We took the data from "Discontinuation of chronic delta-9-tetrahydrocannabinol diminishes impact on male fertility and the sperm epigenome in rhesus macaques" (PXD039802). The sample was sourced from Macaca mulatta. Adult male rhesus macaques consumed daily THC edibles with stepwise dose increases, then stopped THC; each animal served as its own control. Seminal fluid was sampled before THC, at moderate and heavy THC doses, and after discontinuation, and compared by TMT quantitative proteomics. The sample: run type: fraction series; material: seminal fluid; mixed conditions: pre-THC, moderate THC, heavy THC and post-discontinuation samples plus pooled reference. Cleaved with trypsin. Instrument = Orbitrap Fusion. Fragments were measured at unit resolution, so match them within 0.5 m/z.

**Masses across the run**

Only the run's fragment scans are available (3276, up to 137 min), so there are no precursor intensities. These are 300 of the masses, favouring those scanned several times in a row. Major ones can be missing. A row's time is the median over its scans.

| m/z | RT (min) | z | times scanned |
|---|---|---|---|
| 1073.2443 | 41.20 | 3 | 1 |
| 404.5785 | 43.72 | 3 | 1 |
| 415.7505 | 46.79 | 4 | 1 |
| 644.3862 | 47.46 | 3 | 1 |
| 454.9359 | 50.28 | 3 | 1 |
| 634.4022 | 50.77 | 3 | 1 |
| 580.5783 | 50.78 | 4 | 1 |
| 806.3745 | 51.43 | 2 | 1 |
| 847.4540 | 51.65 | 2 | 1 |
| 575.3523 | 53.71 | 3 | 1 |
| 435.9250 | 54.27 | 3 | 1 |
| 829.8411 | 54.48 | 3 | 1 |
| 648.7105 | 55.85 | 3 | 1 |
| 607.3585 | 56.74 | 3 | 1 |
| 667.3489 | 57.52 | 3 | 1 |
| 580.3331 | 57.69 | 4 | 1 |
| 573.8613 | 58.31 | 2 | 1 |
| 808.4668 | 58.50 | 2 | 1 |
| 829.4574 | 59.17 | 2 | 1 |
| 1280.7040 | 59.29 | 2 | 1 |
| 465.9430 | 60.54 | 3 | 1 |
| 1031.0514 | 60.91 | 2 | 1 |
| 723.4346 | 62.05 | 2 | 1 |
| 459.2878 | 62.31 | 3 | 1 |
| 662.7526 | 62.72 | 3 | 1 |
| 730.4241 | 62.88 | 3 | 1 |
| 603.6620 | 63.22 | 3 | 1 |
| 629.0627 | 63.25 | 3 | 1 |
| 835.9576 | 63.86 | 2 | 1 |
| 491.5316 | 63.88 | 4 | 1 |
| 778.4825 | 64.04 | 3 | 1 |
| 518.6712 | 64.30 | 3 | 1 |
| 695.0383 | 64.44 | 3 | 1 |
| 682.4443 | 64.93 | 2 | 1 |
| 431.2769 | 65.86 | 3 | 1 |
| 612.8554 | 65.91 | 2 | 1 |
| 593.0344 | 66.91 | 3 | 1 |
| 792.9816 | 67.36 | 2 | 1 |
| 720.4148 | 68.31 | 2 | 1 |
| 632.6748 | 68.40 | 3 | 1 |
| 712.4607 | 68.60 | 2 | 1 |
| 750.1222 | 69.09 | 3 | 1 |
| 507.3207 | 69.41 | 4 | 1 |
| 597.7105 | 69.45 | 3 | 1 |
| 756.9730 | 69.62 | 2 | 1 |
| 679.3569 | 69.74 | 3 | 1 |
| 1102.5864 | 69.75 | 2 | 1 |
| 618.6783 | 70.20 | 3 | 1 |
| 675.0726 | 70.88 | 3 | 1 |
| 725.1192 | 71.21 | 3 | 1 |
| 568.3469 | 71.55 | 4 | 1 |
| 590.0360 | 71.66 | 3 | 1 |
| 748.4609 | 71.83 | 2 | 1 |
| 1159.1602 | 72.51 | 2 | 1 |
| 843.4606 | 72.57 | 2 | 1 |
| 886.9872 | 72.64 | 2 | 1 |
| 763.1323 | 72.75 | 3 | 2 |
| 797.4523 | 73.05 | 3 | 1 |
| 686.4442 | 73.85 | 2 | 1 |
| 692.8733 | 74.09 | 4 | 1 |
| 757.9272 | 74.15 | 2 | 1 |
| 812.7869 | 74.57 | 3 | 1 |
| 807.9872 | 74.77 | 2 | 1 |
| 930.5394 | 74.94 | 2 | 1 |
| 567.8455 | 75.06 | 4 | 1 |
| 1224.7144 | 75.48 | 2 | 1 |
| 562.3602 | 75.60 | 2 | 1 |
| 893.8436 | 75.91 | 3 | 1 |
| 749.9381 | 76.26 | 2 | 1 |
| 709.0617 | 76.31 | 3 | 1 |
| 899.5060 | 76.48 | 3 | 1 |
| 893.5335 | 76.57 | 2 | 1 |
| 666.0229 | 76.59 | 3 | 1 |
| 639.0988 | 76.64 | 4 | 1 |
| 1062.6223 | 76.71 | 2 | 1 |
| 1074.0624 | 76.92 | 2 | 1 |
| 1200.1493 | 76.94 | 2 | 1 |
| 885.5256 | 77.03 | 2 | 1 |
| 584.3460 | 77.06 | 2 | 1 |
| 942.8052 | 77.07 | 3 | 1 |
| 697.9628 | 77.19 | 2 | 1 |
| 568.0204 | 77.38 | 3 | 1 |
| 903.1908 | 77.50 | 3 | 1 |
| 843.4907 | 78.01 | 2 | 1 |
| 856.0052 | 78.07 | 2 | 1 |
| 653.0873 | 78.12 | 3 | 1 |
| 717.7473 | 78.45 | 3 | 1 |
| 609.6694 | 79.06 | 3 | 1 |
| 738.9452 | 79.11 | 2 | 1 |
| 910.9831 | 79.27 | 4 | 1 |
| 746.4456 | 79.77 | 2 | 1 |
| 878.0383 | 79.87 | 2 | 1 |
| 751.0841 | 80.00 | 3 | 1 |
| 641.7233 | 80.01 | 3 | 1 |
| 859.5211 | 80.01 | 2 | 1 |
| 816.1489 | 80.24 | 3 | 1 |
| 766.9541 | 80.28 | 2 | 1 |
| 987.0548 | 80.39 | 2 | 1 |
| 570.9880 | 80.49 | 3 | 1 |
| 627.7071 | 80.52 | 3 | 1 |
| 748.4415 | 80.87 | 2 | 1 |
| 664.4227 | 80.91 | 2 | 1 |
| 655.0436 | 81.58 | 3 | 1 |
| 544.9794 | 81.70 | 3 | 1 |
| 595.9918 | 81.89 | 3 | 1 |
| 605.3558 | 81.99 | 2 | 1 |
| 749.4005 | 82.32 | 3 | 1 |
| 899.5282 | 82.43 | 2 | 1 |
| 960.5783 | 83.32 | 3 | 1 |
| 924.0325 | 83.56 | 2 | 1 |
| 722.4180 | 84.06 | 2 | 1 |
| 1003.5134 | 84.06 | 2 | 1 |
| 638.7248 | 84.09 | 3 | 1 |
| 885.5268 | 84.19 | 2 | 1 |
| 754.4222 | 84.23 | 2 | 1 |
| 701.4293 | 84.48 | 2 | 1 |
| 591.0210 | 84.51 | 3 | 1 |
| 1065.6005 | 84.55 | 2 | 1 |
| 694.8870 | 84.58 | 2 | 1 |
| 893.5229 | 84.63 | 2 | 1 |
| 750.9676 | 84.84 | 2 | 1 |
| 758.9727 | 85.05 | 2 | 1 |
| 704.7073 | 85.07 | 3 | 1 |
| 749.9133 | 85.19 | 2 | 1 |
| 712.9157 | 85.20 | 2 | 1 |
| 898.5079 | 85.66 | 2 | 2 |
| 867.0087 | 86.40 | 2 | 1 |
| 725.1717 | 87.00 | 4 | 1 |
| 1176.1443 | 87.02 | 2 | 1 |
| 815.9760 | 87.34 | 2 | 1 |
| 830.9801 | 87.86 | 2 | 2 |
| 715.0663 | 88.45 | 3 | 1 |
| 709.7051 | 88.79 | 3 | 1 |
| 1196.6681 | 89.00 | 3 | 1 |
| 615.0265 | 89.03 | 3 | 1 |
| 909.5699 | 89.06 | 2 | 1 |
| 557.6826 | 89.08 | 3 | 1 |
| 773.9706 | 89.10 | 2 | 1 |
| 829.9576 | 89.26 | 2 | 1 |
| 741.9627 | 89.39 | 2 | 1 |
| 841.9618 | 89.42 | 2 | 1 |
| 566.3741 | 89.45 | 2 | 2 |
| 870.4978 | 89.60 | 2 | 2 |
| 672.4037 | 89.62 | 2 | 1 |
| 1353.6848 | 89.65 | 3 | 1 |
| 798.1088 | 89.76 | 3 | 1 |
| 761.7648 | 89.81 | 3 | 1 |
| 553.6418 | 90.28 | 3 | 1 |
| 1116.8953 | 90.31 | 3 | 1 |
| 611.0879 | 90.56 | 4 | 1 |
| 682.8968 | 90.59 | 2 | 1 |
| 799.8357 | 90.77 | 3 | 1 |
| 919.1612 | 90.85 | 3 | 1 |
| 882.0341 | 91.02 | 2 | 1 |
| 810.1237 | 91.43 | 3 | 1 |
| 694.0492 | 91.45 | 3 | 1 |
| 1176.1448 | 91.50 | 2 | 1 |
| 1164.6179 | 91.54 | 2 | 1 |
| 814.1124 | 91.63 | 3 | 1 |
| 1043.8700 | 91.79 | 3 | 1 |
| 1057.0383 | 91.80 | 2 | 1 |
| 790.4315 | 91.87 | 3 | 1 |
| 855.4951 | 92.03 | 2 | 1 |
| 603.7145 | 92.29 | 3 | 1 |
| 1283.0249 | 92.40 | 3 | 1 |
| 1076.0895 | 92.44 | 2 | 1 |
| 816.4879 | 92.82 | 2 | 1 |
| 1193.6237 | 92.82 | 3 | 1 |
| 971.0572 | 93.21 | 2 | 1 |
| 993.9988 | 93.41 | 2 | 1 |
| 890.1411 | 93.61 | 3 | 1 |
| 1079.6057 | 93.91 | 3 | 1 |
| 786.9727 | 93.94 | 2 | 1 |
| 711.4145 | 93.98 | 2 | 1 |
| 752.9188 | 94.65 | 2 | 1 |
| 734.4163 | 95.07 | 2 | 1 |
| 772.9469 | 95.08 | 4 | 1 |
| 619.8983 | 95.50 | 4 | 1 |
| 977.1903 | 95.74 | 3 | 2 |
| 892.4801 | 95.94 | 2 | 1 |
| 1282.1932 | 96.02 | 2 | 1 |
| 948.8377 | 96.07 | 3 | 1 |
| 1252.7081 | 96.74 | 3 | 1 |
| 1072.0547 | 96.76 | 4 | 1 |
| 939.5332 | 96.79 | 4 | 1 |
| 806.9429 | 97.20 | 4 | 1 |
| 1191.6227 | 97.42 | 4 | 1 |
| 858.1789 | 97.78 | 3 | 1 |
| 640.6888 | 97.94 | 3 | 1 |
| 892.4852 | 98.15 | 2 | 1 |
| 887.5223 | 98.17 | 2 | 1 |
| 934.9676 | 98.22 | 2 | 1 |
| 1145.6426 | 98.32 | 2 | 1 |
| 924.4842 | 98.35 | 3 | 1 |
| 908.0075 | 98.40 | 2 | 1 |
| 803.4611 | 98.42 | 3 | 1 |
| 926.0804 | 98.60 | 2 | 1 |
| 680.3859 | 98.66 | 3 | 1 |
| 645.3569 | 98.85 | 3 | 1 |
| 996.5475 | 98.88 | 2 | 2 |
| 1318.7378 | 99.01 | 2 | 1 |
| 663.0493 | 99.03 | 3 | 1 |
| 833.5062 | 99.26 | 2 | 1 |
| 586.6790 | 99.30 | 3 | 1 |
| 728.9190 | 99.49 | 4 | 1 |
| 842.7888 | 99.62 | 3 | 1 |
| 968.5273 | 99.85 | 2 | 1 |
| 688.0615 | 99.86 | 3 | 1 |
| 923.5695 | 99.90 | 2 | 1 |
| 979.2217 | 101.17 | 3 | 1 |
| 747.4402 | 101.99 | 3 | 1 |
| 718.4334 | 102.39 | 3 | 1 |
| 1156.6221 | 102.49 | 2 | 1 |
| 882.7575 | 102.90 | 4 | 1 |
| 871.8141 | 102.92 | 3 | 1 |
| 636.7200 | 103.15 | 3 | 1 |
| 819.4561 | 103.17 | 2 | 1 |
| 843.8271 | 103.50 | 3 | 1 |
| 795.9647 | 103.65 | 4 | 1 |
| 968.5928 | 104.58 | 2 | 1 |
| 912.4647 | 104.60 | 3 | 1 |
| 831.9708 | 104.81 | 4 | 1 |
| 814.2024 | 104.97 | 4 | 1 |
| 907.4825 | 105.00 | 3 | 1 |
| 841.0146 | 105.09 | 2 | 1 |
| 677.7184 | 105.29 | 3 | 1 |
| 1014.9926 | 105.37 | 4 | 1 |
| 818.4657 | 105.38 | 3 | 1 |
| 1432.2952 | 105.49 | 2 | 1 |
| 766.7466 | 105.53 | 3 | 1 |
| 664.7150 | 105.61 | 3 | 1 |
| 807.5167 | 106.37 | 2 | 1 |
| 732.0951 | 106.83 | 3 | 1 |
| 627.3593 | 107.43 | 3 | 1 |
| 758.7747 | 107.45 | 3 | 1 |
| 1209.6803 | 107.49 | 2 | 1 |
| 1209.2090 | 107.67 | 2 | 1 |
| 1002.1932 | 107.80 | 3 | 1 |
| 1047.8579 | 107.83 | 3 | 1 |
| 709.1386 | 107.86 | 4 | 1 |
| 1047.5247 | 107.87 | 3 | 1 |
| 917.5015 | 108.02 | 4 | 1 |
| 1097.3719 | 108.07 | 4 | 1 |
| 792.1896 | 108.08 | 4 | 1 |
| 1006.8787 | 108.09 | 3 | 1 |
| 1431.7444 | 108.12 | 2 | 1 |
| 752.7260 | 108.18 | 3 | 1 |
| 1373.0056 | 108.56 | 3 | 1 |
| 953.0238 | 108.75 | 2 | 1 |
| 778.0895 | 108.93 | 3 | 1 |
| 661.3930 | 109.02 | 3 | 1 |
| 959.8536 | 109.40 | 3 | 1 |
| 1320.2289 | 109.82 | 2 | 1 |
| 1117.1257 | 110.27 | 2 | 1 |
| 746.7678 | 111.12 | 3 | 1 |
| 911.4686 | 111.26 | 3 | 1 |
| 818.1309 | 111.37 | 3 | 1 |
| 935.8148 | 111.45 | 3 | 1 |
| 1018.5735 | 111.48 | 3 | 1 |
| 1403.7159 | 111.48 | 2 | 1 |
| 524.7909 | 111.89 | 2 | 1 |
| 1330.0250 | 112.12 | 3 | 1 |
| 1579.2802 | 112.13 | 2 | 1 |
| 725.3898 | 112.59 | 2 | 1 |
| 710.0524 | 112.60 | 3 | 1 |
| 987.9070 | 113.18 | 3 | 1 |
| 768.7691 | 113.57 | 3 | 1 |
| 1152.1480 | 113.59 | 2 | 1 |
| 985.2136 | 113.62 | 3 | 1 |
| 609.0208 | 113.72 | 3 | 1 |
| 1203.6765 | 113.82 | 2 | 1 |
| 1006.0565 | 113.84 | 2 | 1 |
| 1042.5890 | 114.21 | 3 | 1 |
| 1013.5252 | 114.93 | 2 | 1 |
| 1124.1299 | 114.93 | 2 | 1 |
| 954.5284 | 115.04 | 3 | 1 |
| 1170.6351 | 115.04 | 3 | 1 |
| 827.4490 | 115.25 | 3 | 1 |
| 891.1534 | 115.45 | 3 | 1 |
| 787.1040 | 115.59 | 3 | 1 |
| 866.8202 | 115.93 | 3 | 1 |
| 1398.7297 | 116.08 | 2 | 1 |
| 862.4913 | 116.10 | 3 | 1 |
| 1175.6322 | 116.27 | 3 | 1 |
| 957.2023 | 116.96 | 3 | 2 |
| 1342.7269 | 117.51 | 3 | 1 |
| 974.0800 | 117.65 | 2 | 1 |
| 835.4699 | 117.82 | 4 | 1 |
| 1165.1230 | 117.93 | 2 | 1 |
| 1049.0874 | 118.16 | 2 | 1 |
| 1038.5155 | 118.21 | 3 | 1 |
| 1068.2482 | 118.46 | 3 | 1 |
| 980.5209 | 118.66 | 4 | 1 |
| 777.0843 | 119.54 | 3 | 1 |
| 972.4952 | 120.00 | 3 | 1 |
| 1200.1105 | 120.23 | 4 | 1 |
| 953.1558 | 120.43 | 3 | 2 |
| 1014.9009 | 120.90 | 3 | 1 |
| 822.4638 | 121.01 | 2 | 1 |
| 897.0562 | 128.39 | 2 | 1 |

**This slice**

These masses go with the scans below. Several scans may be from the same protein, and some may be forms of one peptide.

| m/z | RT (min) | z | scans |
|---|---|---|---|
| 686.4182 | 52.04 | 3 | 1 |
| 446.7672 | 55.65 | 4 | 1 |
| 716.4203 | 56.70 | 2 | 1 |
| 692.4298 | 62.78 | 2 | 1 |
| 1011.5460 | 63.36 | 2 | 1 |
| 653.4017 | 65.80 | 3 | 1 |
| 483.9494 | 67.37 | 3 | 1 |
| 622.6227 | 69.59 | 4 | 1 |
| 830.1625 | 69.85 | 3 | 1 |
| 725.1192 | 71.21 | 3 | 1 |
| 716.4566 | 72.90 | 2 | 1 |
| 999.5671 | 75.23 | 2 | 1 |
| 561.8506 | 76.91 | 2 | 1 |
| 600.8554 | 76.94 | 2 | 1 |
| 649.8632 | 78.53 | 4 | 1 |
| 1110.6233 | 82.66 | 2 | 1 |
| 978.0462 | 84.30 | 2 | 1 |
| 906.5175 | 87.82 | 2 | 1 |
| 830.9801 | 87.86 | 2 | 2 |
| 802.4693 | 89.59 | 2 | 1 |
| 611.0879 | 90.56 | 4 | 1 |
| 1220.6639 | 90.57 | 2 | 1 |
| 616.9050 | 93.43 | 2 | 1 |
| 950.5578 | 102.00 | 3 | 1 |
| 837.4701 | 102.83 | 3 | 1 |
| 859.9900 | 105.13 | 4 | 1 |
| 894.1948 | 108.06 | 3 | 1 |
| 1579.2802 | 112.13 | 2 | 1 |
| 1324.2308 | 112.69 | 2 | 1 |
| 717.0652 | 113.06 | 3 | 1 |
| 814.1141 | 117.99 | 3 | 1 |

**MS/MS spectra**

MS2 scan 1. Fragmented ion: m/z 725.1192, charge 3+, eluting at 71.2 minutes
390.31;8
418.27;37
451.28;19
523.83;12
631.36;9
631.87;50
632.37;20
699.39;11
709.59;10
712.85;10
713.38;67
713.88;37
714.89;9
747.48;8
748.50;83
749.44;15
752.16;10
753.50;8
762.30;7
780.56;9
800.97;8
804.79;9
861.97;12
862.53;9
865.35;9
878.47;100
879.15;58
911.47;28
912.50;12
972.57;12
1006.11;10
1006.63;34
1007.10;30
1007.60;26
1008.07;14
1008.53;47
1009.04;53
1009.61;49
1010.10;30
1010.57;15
Ranking: {"[+304.2071]-LPVK[+304.2071]SEYPSIK[+304.2071]": "99%"}
Ion assignments:
390.31  a1
418.27  b1
451.28  y1
523.83  b4^2+
631.87  b6^2+
713.38  b7^2+
748.50  y4
749.44  y4 iso1
762.30  b8^2+
780.56  y8^2+
861.97  b10^2+
878.47  y10^2+
911.47  y5
912.50  y5 iso1

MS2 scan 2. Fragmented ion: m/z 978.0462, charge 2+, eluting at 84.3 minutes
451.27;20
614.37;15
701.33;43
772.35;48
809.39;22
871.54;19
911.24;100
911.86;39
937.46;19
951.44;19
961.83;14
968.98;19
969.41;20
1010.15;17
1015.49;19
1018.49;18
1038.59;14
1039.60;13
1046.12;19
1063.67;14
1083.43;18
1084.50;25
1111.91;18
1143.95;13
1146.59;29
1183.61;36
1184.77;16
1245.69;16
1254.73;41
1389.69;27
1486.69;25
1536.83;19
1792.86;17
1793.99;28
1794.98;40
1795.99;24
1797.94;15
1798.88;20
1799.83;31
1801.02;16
Ranking: {"[+304.2071]-NFGSVQFVASYK[+304.2071]": "99%"}
Ion assignments:
451.27  y1
614.37  y2
701.33  y3
772.35  y4
809.39  b5
871.54  y5
937.46  b6
968.98  parent-18^2+
1018.49  y6
1084.50  b7
1146.59  y7
1183.61  b8
1184.77  b8 iso1
1245.69  y8
1254.73  b9
1389.69  y10
1486.69  b11-18
1536.83  y11

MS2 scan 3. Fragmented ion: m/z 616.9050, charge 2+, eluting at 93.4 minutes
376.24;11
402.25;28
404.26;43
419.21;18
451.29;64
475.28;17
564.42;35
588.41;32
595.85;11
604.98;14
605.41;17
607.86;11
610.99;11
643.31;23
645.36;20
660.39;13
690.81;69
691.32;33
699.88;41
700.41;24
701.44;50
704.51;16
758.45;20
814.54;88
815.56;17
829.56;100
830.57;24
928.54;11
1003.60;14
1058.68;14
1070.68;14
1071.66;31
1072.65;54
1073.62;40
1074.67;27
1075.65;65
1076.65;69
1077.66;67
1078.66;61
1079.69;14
Ranking: {"[+304.2071]-VAIIIPFR": "98%"}
Ion assignments:
376.24  a1
402.25  y3-17
404.26  b1
419.21  y3
475.28  b2
588.41  b3
607.86  parent-18^2+
645.36  y5
701.44  b4
758.45  y6
814.54  b5
815.56  b5 iso1
829.56  y7
830.57  y7 iso1
1058.68  b7

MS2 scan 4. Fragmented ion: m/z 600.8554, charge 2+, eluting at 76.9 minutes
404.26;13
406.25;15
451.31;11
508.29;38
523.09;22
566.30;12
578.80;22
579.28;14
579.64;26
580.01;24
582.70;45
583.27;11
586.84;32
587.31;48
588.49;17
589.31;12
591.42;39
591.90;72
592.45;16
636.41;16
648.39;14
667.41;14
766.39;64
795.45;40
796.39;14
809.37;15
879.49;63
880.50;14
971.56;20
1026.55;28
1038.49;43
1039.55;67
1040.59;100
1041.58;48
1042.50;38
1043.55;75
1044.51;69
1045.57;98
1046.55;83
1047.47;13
Ranking: {"[+304.2071]-TFGGVIFR": "99%"}
Ion assignments:
406.25  b1
591.42  y5
591.90  parent-18^2+
648.39  y6
667.41  b4
766.39  b5
795.45  y7
796.39  y7 iso1
879.49  b6
880.50  b6 iso1
1026.55  b7

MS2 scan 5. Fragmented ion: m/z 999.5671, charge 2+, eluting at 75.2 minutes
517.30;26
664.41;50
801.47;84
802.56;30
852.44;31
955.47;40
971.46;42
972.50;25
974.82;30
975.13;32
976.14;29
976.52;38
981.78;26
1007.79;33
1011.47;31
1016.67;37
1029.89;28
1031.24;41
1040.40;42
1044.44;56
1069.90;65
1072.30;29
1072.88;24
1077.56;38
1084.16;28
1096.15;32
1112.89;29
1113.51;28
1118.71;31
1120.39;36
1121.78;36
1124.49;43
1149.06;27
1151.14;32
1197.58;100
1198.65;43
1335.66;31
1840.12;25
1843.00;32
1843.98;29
Ranking: {"[+304.2071]-VLFHPDYNISGK[+304.2071]": "90%"}
Ion assignments:
517.30  b2
664.41  b3
801.47  b4
802.56  b4 iso1
1197.58  y8
1198.65  y8 iso1

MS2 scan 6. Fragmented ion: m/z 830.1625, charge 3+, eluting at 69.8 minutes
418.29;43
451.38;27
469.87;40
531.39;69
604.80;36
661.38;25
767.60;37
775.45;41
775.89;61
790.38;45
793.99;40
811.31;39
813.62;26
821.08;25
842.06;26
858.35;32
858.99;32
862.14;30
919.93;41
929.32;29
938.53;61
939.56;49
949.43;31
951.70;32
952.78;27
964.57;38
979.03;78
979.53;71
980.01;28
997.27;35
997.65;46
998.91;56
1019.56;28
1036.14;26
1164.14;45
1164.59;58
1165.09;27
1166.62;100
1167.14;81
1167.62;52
Ranking: {"[+304.2071]-LIPHTINDLVEPPK[+304.2071]HR selected as M+1": "99%"}
Ion assignments:
418.29  b1
531.39  b2
604.80  b8^2+
661.38  b9^2+
775.89  b11^2+
811.31  y11^2+
862.14  y12^2+
938.53  y5
979.03  y14^2+
1166.62  y7

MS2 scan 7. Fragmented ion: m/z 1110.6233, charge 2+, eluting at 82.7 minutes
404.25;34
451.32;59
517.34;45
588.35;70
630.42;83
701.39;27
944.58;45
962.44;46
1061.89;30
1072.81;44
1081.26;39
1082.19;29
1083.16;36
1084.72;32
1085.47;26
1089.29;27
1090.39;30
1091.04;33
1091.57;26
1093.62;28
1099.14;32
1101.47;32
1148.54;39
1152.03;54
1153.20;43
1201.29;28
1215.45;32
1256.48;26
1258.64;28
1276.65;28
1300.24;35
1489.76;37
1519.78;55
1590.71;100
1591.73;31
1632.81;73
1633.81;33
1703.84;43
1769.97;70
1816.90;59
Ranking: {"[+304.2071]-VLITC[+57.0215]AWQNEIHK[+304.2071]": "99%"}
Ion assignments:
404.25  b1
451.32  y1
517.34  b2
588.35  y2
630.42  b3
701.39  y3
944.58  y5
962.44  b6
1101.47  parent-18^2+
1148.54  b7
1258.64  y7
1276.65  b8
1489.76  y9
1519.78  b10
1590.71  y10
1591.73  y10 iso1
1632.81  b11
1633.81  b11 iso1
1703.84  y11
1769.97  b12
1816.90  y12

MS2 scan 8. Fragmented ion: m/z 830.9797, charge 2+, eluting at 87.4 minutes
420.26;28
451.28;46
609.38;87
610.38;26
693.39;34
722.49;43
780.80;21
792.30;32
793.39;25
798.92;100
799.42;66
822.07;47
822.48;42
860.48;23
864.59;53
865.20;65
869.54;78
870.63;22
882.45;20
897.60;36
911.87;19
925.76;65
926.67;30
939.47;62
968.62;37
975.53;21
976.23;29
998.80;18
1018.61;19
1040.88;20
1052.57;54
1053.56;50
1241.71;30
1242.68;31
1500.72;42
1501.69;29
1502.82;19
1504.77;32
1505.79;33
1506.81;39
Ranking: {"[+304.2071]-DSWVFIGTK[+304.2071]": "99%"}
Ion assignments:
420.26  b1
451.28  y1
609.38  y3
610.38  y3 iso1
693.39  b3
722.49  y4
792.30  b4
822.07  parent-18^2+
869.54  y5
870.63  y5 iso1
939.47  b5
968.62  y6
1052.57  b6
1241.71  y8

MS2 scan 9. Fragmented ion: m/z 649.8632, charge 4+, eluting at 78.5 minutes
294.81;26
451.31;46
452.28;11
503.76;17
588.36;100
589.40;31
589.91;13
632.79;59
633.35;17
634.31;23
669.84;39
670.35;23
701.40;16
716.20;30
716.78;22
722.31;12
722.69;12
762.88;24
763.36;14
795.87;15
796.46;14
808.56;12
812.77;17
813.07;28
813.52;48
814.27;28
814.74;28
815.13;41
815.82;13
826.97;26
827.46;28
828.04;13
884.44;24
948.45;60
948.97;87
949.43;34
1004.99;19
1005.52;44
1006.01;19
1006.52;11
Compared with scan 7, this peptide measures about 376.19 Da heavier. Recurring here: scan 7's y1, y2 and y3.
Ranking: {"[+304.2071]-RGYVLITC[+57.0215]AWQNEIHK[+304.2071]": "99%"}
Ion assignments:
294.81  y2^2+
451.31  y1
452.28  y1 iso1
503.76  b6^2+
588.36  y2
589.40  y2 iso1
634.31  b8^2+
669.84  b9^2+
701.40  y3
716.20  b15^3+
762.88  b10^2+
795.87  y10^2+
826.97  b11^2+
884.44  b12^2+
948.97  b13^2+
1005.52  b14^2+

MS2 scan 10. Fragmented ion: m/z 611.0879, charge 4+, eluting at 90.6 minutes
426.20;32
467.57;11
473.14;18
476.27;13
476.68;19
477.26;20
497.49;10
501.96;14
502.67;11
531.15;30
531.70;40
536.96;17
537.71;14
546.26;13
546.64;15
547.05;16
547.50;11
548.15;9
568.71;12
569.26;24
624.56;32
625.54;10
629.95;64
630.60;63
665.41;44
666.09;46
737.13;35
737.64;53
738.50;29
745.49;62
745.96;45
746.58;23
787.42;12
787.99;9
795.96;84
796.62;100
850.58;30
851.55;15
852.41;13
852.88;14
Ranking: {"[+304.2071]-GYVLITC[+57.0215]AWQNEIHK[+304.2071] selected as M+1": "99%"}
Ion assignments:
497.49  a2 or y9^3+
624.56  b3
625.54  b3 iso1
629.95  y7^2+
665.41  y8^2+
737.64  b4
738.50  b4 iso1
745.49  y9^2+
795.96  y10^2+
850.58  b5
851.55  b5 iso1
852.88  y11^2+

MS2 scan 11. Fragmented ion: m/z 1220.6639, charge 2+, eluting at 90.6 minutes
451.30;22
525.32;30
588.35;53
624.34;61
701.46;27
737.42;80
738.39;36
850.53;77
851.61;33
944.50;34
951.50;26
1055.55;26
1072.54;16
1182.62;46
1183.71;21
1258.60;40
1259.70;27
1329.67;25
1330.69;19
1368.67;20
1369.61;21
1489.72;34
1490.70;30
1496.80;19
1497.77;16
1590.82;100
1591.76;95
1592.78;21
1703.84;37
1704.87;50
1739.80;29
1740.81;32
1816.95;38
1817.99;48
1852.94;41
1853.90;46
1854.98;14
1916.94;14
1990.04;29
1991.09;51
Against scan 9, the neutral mass is about 156.11 Da lighter. The peaks in common include scan 9's y1, y2 and y3.
Ranking: {"[+304.2071]-GYVLITC[+57.0215]AWQNEIHK[+304.2071]": "99%"}
Ion assignments:
451.30  y1
525.32  b2
588.35  y2
624.34  b3
701.46  y3
737.42  b4
738.39  b4 iso1
850.53  b5
851.61  b5 iso1
944.50  y5
951.50  b6
1055.55  y6-17
1072.54  y6
1182.62  b8
1183.71  b8 iso1
1258.60  y7
1259.70  y7 iso1
1329.67  y8
1330.69  y8 iso1
1368.67  b9
1369.61  b9 iso1
1489.72  y9
1490.70  y9 iso1
1496.80  b10
1497.77  b10 iso1
1590.82  y10
1591.76  y10 iso1
1703.84  y11
1739.80  b12
1740.81  b12 iso1
1816.95  y12
1817.99  y12 iso1
1852.94  b13
1853.90  b13 iso1
1990.04  b14

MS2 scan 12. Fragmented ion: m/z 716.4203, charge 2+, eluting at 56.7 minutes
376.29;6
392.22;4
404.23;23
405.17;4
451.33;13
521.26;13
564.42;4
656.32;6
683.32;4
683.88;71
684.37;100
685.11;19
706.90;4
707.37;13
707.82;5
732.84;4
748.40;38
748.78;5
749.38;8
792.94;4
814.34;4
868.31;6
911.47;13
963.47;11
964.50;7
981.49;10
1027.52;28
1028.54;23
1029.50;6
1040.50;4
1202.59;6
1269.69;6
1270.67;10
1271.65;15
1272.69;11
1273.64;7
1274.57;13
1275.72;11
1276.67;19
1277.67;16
Compared with scan 1, the neutral mass is about 741.51 Da lighter. Recurring here: scan 1's y1, y4 and y5.
Ranking: {"[+304.2071]-SEYPSIK[+304.2071]": "99%"}
Ion assignments:
392.22  b1
451.33  y1
521.26  b2
564.42  y2
656.32  a3
684.37  b3
707.37  parent-18^2+
748.40  y4
868.31  b5
911.47  y5
963.47  b6-18
981.49  b6
1040.50  y6

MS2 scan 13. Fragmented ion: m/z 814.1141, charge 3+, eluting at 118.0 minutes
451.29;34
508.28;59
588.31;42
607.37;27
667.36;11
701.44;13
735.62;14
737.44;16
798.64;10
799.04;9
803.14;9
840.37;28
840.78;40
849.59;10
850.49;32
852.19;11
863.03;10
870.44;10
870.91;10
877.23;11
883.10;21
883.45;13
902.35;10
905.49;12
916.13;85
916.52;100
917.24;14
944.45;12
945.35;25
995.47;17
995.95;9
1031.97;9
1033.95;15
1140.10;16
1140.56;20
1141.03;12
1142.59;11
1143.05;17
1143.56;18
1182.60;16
Same neutral mass as scan 11, in a different charge state, but 27 min later. The peaks in common include that scan's b4, b5, b8, y1, y2, y3 and y5.
Ranking: {"[+304.2071]-GYVLITC[+57.0215]AWQNEIHK[+304.2071]": "99%"}
Ion assignments:
451.29  y1
588.31  y2
701.44  y3
737.44  b4
850.49  b5
870.44  b12^2+
944.45  y5
995.47  b14^2+
1182.60  b8

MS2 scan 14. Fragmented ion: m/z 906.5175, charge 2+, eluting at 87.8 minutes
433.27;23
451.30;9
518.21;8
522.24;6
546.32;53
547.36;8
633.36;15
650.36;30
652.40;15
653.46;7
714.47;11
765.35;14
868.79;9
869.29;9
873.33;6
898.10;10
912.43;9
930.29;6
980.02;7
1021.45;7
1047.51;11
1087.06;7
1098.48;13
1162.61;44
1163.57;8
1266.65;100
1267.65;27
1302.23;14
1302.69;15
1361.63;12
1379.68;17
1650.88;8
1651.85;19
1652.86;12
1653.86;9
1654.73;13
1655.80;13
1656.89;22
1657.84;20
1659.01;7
Ranking: {"[+304.2071]-QLPAWFDQAK[+304.2071]": "99%"}
Ion assignments:
433.27  b1
451.30  y1
518.21  a2
522.24  y2
546.32  b2
547.36  b2 iso1
633.36  y3-17
650.36  y3
714.47  b4
765.35  y4
912.43  y5
1047.51  b6
1098.48  y6
1162.61  b7
1163.57  b7 iso1
1266.65  y8
1267.65  y8 iso1
1361.63  b9
1379.68  y9

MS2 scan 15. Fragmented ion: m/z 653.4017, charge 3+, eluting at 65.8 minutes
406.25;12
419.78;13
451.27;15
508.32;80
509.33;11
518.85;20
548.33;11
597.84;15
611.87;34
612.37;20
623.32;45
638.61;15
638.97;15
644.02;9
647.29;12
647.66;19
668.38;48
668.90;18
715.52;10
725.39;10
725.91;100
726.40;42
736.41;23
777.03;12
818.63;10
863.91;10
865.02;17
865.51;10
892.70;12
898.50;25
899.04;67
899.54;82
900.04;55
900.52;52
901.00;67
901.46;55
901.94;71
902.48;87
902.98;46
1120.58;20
Ranking: {"[+304.2071]-TK[+304.2071]PTWLDGK[+304.2071]": "99%"}
Ion assignments:
406.25  b1
419.78  b2^2+
451.27  y1
508.32  y2
509.33  y2 iso1
518.85  b4^2+
611.87  b5^2+
623.32  y3
647.66  parent-18^3+
668.38  b6^2+
725.91  b7^2+
736.41  y4
777.03  y8^2+
1120.58  y7

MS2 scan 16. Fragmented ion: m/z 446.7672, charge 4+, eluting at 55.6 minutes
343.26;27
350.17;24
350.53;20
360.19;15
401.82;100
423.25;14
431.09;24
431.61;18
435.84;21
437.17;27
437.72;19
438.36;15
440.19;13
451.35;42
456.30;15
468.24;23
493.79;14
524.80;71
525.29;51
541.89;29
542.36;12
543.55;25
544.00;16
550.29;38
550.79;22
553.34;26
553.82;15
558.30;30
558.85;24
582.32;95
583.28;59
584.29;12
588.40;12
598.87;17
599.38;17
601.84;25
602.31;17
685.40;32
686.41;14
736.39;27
Ranking: {"[+304.2071]-YNPGHLLPHK[+304.2071]": "99%"}
Ion assignments:
401.82  y8^3+
437.17  b5^2+
451.35  y1
456.30  y5^2+
468.24  b1
493.79  b6^2+
524.80  y6^2+
550.29  b7^2+
553.34  y7^2+
582.32  b2
588.40  y2
598.87  b8^2+
601.84  y8^2+
685.40  y3
686.41  y3 iso1
736.39  b4

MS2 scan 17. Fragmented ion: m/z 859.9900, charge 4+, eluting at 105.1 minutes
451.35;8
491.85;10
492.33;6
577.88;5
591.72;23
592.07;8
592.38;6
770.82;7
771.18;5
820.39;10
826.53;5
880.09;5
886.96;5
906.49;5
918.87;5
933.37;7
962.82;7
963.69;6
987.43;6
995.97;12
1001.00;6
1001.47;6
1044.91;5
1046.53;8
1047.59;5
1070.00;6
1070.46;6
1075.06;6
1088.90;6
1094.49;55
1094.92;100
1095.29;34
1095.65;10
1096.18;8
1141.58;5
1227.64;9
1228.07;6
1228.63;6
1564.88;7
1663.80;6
Ranking: {"[+304.2071]-MGPTELLIEMEDWK[+304.2071]GDK[+304.2071]VK[+304.2071] selected as M+1": "99%"}
Ion assignments:
451.35  y1
491.85  y3^2+
577.88  y5^2+
820.39  b5
886.96  y7^2+
933.37  b6
995.97  b18^3+
1046.53  b7
1047.59  b7 iso1
1075.06  y10^2+
1227.64  b16^2+
1663.80  b12

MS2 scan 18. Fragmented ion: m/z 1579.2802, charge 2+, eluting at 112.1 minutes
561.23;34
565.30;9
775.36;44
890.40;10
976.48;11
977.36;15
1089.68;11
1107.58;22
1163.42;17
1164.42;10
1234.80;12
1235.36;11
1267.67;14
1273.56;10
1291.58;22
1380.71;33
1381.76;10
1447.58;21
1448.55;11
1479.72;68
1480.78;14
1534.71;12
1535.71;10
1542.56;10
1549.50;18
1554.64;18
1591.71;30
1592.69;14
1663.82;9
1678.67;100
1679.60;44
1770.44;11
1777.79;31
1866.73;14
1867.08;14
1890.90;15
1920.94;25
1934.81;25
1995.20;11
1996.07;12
Ranking: {"[+304.2071]-LFGPTSSLC[+57.0215]LVSGSGVQWSDTLPEC[+57.0215]R": "99%"}
Ion assignments:
561.23  y4
565.30  b2
775.36  y6
890.40  y7
976.48  b7-18
977.36  y8
1089.68  b8-18
1107.58  b8
1163.42  y9
1164.42  y9 iso1
1267.67  b9
1273.56  y10-18
1291.58  y10
1380.71  b10
1381.76  b10 iso1
1447.58  y12
1448.55  y12 iso1
1479.72  b11
1480.78  b11 iso1
1534.71  y13
1535.71  y13 iso1
1591.71  y14
1592.69  y14 iso1
1678.67  y15
1679.60  y15 iso1
1777.79  y16
1867.08  b16
1890.90  y17

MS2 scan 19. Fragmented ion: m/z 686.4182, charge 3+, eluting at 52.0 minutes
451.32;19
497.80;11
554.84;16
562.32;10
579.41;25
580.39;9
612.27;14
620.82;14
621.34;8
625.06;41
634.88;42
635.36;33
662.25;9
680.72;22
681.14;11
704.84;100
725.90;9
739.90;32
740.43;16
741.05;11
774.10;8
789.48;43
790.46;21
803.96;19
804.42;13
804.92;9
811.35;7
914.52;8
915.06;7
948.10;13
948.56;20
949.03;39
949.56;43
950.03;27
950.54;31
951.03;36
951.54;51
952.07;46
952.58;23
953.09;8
Ranking: {"[+304.2071]-K[+304.2071]SGINC[+57.0215]PIQK[+304.2071]": "98%"}
Ion assignments:
451.32  y1
497.80  b4^2+
554.84  b5^2+
562.32  y2-17
579.41  y2
580.39  y2 iso1
634.88  b6^2+
680.72  parent-18^3+
739.90  b8^2+
789.48  y4
790.46  y4 iso1
803.96  b9^2+
949.56  y5

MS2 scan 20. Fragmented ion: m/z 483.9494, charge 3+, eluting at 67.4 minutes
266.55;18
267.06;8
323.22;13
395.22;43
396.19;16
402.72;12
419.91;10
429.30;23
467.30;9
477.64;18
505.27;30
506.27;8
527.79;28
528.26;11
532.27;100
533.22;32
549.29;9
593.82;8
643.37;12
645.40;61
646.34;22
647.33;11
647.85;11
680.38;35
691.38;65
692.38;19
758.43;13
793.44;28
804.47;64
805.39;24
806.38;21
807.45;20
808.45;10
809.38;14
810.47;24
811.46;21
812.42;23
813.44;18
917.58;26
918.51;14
Ranking: {"[+304.2071]-TVWLIHGYR selected as M+1": "85%"}
Ion assignments:
266.55  y4^2+
323.22  y5^2+
395.22  y3
396.19  y3 iso1
402.72  b4^2+
477.64  parent-18^3+
505.27  b2
506.27  b2 iso1
527.79  b6^2+
532.27  y4
533.22  y4 iso1
645.40  y5
646.34  y5 iso1
691.38  b3
692.38  b3 iso1
758.43  y6
804.47  b4
805.39  b4 iso1
917.58  b5
918.51  b5 iso1

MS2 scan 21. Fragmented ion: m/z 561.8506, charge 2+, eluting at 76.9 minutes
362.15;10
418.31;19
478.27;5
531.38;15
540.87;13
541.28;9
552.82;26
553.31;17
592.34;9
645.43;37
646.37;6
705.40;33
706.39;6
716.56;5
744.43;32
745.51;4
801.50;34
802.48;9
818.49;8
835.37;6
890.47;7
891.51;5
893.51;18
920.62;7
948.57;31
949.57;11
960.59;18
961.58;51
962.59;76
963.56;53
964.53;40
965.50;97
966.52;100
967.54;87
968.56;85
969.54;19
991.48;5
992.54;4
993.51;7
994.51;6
Ranking: {"[+304.2071]-LLNVGFR": "99%"}
Ion assignments:
362.15  y3-17
418.31  b1
478.27  y4
531.38  b2
552.82  parent-18^2+
592.34  y5
645.43  b3
646.37  b3 iso1
705.40  y6
706.39  y6 iso1
716.56  a4
744.43  b4
745.51  b4 iso1
801.50  b5
802.48  b5 iso1
920.62  a6
948.57  b6
949.57  b6 iso1

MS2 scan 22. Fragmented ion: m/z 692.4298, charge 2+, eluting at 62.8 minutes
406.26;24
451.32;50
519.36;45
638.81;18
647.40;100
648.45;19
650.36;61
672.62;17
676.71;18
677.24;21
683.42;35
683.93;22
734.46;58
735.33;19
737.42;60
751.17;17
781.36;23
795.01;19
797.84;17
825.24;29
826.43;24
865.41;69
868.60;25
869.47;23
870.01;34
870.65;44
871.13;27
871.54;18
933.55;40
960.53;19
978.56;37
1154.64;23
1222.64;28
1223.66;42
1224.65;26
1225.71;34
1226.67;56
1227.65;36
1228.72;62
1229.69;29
Ranking: {"[+304.2071]-TIMSPVK[+304.2071]": "99%"}
Ion assignments:
406.26  b1
451.32  y1
519.36  b2
647.40  y3
648.45  y3 iso1
650.36  b3
683.42  parent-18^2+
734.46  y4
735.33  y4 iso1
737.42  b4
865.41  y5
933.55  b6
960.53  y6-18
978.56  y6

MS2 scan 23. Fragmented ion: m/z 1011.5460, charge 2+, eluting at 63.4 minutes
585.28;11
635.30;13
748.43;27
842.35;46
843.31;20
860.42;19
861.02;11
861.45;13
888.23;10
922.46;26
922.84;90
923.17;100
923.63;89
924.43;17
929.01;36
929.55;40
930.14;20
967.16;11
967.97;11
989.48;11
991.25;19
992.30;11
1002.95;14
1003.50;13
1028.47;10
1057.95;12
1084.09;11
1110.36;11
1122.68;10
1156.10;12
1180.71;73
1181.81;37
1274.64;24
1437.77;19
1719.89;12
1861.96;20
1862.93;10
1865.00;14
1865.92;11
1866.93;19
Ranking: {"[+304.2071]-C[+57.0215]GLIK[+304.2071]PC[+57.0215]PANHF": "99%"}
Ion assignments:
585.28  y5
635.30  b3
748.43  b4
842.35  y7
843.31  y7 iso1
860.42  b10^2+
929.01  b11^2+
1003.50  parent-17^2+
1180.71  b5
1181.81  b5 iso1
1274.64  y8
1437.77  b7
1719.89  b10

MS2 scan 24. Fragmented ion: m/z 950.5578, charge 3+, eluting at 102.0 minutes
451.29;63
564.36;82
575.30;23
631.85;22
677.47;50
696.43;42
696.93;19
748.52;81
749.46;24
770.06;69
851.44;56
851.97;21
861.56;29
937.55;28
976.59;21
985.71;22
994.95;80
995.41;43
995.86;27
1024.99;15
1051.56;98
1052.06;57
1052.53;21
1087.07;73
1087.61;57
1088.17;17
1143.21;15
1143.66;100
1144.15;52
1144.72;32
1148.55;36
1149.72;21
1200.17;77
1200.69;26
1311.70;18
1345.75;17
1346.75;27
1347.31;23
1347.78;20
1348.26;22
Ranking: {"[+304.2071]-K[+304.2071]NQGILEFYGDDIALLK[+304.2071]": "99%"}
Ion assignments:
451.29  y1
564.36  y2
575.30  b5^2+ or y8^2+
631.85  b6^2+
677.47  y3
696.43  b7^2+
748.52  y4
749.46  y4 iso1
770.06  b8^2+
851.97  b9^2+
861.56  y5
937.55  b11^2+
976.59  y6
994.95  b12^2+
1051.56  b13^2+
1087.07  b14^2+
1143.66  b15^2+
1148.55  y8
1200.17  b16^2+
1311.70  y9

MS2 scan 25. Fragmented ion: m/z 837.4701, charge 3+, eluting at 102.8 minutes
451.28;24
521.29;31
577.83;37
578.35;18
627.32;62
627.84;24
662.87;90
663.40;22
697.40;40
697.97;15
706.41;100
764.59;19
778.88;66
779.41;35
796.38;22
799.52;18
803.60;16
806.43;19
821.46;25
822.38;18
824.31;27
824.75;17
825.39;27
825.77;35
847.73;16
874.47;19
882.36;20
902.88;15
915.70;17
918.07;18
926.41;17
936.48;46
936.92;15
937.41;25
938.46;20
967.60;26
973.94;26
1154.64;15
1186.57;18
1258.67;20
Ranking: {"[+304.2071]-EIPGGALVLVASYDDPGTK[+304.2071]": "90%"}
Ion assignments:
451.28  y1
521.29  b8^2+
577.83  b9^2+
627.32  b10^2+
662.87  b11^2+
697.40  b12-18^2+
706.41  y4
778.88  b13-18^2+
821.46  y5
902.88  b15^2+
936.48  y6
1154.64  b9
1186.57  y8

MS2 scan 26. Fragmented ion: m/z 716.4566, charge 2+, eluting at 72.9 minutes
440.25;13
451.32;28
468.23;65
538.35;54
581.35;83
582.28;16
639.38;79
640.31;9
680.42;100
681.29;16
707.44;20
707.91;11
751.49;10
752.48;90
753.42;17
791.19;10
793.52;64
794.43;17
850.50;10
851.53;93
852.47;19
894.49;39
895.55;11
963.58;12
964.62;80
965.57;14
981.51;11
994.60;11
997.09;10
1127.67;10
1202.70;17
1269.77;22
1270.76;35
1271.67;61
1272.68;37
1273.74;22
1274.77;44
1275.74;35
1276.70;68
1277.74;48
Ranking: {"[+304.2071]-YIVLTSK[+304.2071]": "99%"}
Ion assignments:
440.25  a1
451.32  y1
468.23  b1
538.35  y2
581.35  b2
582.28  b2 iso1
639.38  y3
640.31  y3 iso1
680.42  b3
681.29  b3 iso1
707.44  parent-18^2+
752.48  y4
753.42  y4 iso1
793.52  b4
794.43  b4 iso1
851.53  y5
852.47  y5 iso1
894.49  b5
895.55  b5 iso1
963.58  b6-18
964.62  y6
965.57  y6 iso1
981.51  b6

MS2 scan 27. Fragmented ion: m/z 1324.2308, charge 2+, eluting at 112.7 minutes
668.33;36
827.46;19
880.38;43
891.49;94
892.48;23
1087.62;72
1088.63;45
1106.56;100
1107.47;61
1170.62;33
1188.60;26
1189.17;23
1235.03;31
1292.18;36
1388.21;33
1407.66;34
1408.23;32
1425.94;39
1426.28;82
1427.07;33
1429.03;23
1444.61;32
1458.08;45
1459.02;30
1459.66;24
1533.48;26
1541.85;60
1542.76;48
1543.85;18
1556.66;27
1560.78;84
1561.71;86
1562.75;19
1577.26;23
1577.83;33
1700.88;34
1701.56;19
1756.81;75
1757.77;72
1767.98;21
Ranking: {"[+304.2071]-GILM[+15.9949]GVPVPFPIPEPDGC[+57.0215]K[+304.2071]": "85%"}
Ion assignments:
668.33  y3
880.38  y5
891.49  b6
892.48  b6 iso1
1087.62  b8
1088.63  b8 iso1
1106.56  y7
1107.47  y7 iso1
1541.85  b12
1542.76  b12 iso1
1560.78  y11
1561.71  y11 iso1
1756.81  y13
1757.77  y13 iso1
1767.98  b14

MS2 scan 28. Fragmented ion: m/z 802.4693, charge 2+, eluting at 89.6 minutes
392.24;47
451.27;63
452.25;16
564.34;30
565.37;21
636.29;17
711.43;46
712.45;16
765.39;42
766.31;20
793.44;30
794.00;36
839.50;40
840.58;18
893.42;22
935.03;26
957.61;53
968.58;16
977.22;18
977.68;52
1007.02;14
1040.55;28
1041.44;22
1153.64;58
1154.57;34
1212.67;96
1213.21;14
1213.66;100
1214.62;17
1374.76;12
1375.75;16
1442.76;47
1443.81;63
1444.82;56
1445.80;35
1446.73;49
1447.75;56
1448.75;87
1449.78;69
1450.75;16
Ranking: {"[+304.2071]-SPFEQFLK[+304.2071]": "99%"}
Ion assignments:
392.24  b1
451.27  y1
452.25  y1 iso1
564.34  y2
636.29  b3
711.43  y3
712.45  y3 iso1
765.39  b4
766.31  b4 iso1
793.44  parent-18^2+
839.50  y4
840.58  y4 iso1
893.42  b5
968.58  y5
1040.55  b6
1041.44  b6 iso1
1153.64  b7
1154.57  b7 iso1
1212.67  y7

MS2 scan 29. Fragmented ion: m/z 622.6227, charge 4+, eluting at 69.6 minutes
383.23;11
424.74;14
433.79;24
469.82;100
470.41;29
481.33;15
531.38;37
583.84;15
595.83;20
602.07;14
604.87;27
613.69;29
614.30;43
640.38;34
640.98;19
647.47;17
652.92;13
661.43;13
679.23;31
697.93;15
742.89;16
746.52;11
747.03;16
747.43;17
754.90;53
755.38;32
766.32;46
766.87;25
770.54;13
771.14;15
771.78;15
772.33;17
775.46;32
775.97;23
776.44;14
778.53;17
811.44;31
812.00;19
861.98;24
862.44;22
Ranking: {"[+304.2071]-LIPHTINDLVEPPK[+304.2071]HR": "99%"}
Ion assignments:
383.23  b4^2+
433.79  b5^2+
469.82  y5^2+
531.38  b2
604.87  b8^2+
640.38  y8^2+
661.43  b9^2+
697.93  y9^2+
747.43  b4-18
754.90  y10^2+
775.46  b11^2+
811.44  y11^2+
861.98  y12^2+

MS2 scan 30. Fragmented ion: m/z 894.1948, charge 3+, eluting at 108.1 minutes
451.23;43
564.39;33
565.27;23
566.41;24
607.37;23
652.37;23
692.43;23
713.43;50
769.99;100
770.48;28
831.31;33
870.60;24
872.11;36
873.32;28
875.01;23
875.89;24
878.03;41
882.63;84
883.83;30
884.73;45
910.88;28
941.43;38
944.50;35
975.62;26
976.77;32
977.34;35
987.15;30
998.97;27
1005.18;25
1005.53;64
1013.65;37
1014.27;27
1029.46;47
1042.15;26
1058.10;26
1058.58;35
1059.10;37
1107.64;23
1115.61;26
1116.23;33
Ranking: {"[+304.2071]-K[+304.2071]YLAEIVLIDDFSNK[+304.2071]": "99%"}
Ion assignments:
451.23  y1
607.37  b5^2+
652.37  y3
713.43  b7^2+
769.99  b8^2+
875.01  b10-18^2+
941.43  b11^2+
1013.65  b3
1029.46  y6
1059.10  b13^2+
1115.61  b14^2+

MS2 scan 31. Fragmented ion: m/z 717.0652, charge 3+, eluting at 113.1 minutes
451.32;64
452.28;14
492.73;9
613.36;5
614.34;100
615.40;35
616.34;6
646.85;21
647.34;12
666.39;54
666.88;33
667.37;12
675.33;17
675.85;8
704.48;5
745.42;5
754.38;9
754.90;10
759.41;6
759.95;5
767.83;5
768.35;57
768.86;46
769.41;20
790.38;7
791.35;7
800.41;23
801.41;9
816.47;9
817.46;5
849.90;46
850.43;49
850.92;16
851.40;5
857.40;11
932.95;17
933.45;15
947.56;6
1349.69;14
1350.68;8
Ranking: {"[+304.2071]-ITLALMEDTGWYK[+304.2071]": "99%"}
Ion assignments:
451.32  y1
452.28  y1 iso1
614.34  y2
615.40  y2 iso1
646.85  b9^2+
666.39  b10-18^2+
675.33  b10^2+
768.35  b11^2+
800.41  y3
801.41  y3 iso1
816.47  b5
817.46  b5 iso1
850.43  b12^2+
857.40  y4
947.56  b6
1349.69  b10
1350.68  b10 iso1

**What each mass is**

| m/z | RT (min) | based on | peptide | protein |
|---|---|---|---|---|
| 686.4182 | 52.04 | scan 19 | [+304.2071]-K[+304.2071]SGINC[+57.0215]PIQK[+304.2071] | NPC2 |
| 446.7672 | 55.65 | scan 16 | [+304.2071]-YNPGHLLPHK[+304.2071] | FUCA2 |
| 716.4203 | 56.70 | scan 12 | [+304.2071]-SEYPSIK[+304.2071] | NPC2 |
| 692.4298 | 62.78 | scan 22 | [+304.2071]-TIMSPVK[+304.2071] | FAM3D |
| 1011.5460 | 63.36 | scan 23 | [+304.2071]-C[+57.0215]GLIK[+304.2071]PC[+57.0215]PANHF | FAM3D |
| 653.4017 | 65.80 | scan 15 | [+304.2071]-TK[+304.2071]PTWLDGK[+304.2071] | PPIC |
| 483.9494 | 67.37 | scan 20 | [+304.2071]-TVWLIHGYR selected as M+1 | - |
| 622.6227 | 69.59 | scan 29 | [+304.2071]-LIPHTINDLVEPPK[+304.2071]HR | RNASE9 |
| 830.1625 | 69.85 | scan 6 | [+304.2071]-LIPHTINDLVEPPK[+304.2071]HR selected as M+1 | RNASE9 |
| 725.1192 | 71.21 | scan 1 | [+304.2071]-LPVK[+304.2071]SEYPSIK[+304.2071] | NPC2 |
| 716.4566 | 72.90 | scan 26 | [+304.2071]-YIVLTSK[+304.2071] | FUCA2 |
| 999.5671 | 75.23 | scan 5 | [+304.2071]-VLFHPDYNISGK[+304.2071] | Complement C2 (F6YJW2) |
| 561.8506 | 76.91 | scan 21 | [+304.2071]-LLNVGFR | B4GALT1 |
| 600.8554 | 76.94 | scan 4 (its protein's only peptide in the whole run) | [+304.2071]-TFGGVIFR | LYPD8 (rests on one peptide) |
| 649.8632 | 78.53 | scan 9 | [+304.2071]-RGYVLITC[+57.0215]AWQNEIHK[+304.2071] | RNASE9 |
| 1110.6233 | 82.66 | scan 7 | [+304.2071]-VLITC[+57.0215]AWQNEIHK[+304.2071] | RNASE9 |
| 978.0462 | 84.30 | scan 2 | [+304.2071]-NFGSVQFVASYK[+304.2071] | MFGE8 |
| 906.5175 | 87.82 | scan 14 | [+304.2071]-QLPAWFDQAK[+304.2071] | FUCA2 |
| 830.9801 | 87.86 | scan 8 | [+304.2071]-DSWVFIGTK[+304.2071] | FAM3D |
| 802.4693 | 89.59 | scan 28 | [+304.2071]-SPFEQFLK[+304.2071] | FAM3D |
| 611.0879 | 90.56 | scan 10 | [+304.2071]-GYVLITC[+57.0215]AWQNEIHK[+304.2071] selected as M+1 | RNASE9 |
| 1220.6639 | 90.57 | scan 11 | [+304.2071]-GYVLITC[+57.0215]AWQNEIHK[+304.2071] | RNASE9 |
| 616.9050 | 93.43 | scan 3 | [+304.2071]-VAIIIPFR | B4GALT1 |
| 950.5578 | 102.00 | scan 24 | [+304.2071]-K[+304.2071]NQGILEFYGDDIALLK[+304.2071] | Complement C2 (F6YJW2) |
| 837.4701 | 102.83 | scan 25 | [+304.2071]-EIPGGALVLVASYDDPGTK[+304.2071] | FAM3D |
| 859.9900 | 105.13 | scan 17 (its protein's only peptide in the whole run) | [+304.2071]-MGPTELLIEMEDWK[+304.2071]GDK[+304.2071]VK[+304.2071] selected as M+1 | FGB (rests on one peptide) |
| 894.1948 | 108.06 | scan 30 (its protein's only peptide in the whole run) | [+304.2071]-K[+304.2071]YLAEIVLIDDFSNK[+304.2071] | GALNT7 (rests on one peptide) |
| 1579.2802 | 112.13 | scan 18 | [+304.2071]-LFGPTSSLC[+57.0215]LVSGSGVQWSDTLPEC[+57.0215]R | CD55 |
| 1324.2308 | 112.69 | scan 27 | [+304.2071]-GILM[+15.9949]GVPVPFPIPEPDGC[+57.0215]K[+304.2071] | NPC2 |
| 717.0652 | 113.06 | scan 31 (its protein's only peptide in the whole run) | [+304.2071]-ITLALMEDTGWYK[+304.2071] | LMLN (rests on one peptide) |
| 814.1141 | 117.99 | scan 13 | [+304.2071]-GYVLITC[+57.0215]AWQNEIHK[+304.2071] | RNASE9 |

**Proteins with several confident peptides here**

- Scans 1, 12, 19 and 27: 4 peptides of NPC intracellular cholesterol transporter 2 (NPC2, I0FNJ1). These scans cover residues 76-103 and 113-123 of its 151 residues.
- Scans 3 and 21: 2 peptides of Beta-1,4-galactosyltransferase (B4GALT1, F6WPI5). These scans cover residues 178-185 and 227-233 of its 398 residues.
- Scans 5 and 24: 2 peptides of Complement C2 (C2, F6YJW2). These scans cover residues 397-413 and 1054-1065 of its 1265 residues.
- Scans 6, 7, 9, 10, 11, 13 and 29: 4 peptides of Inactive ribonuclease-like protein 9 (RNASE9, Q7YRH3). These scans cover residues 160-191 of its 204 residues.
- Scans 8, 22, 23, 25 and 28: 5 peptides of FAM3 metabolism regulating signaling molecule D (FAM3D, A0A5F7ZB60). These scans cover residues 59-70, 92-98, 139-157, 181-189 and 195-202 of its 228 residues.
- Scans 14, 16 and 26: 3 peptides of Alpha-L-fucosidase (FUCA2, A0A5F8AA32). These scans cover residues 43-52, 126-132 and 279-288 of its 465 residues.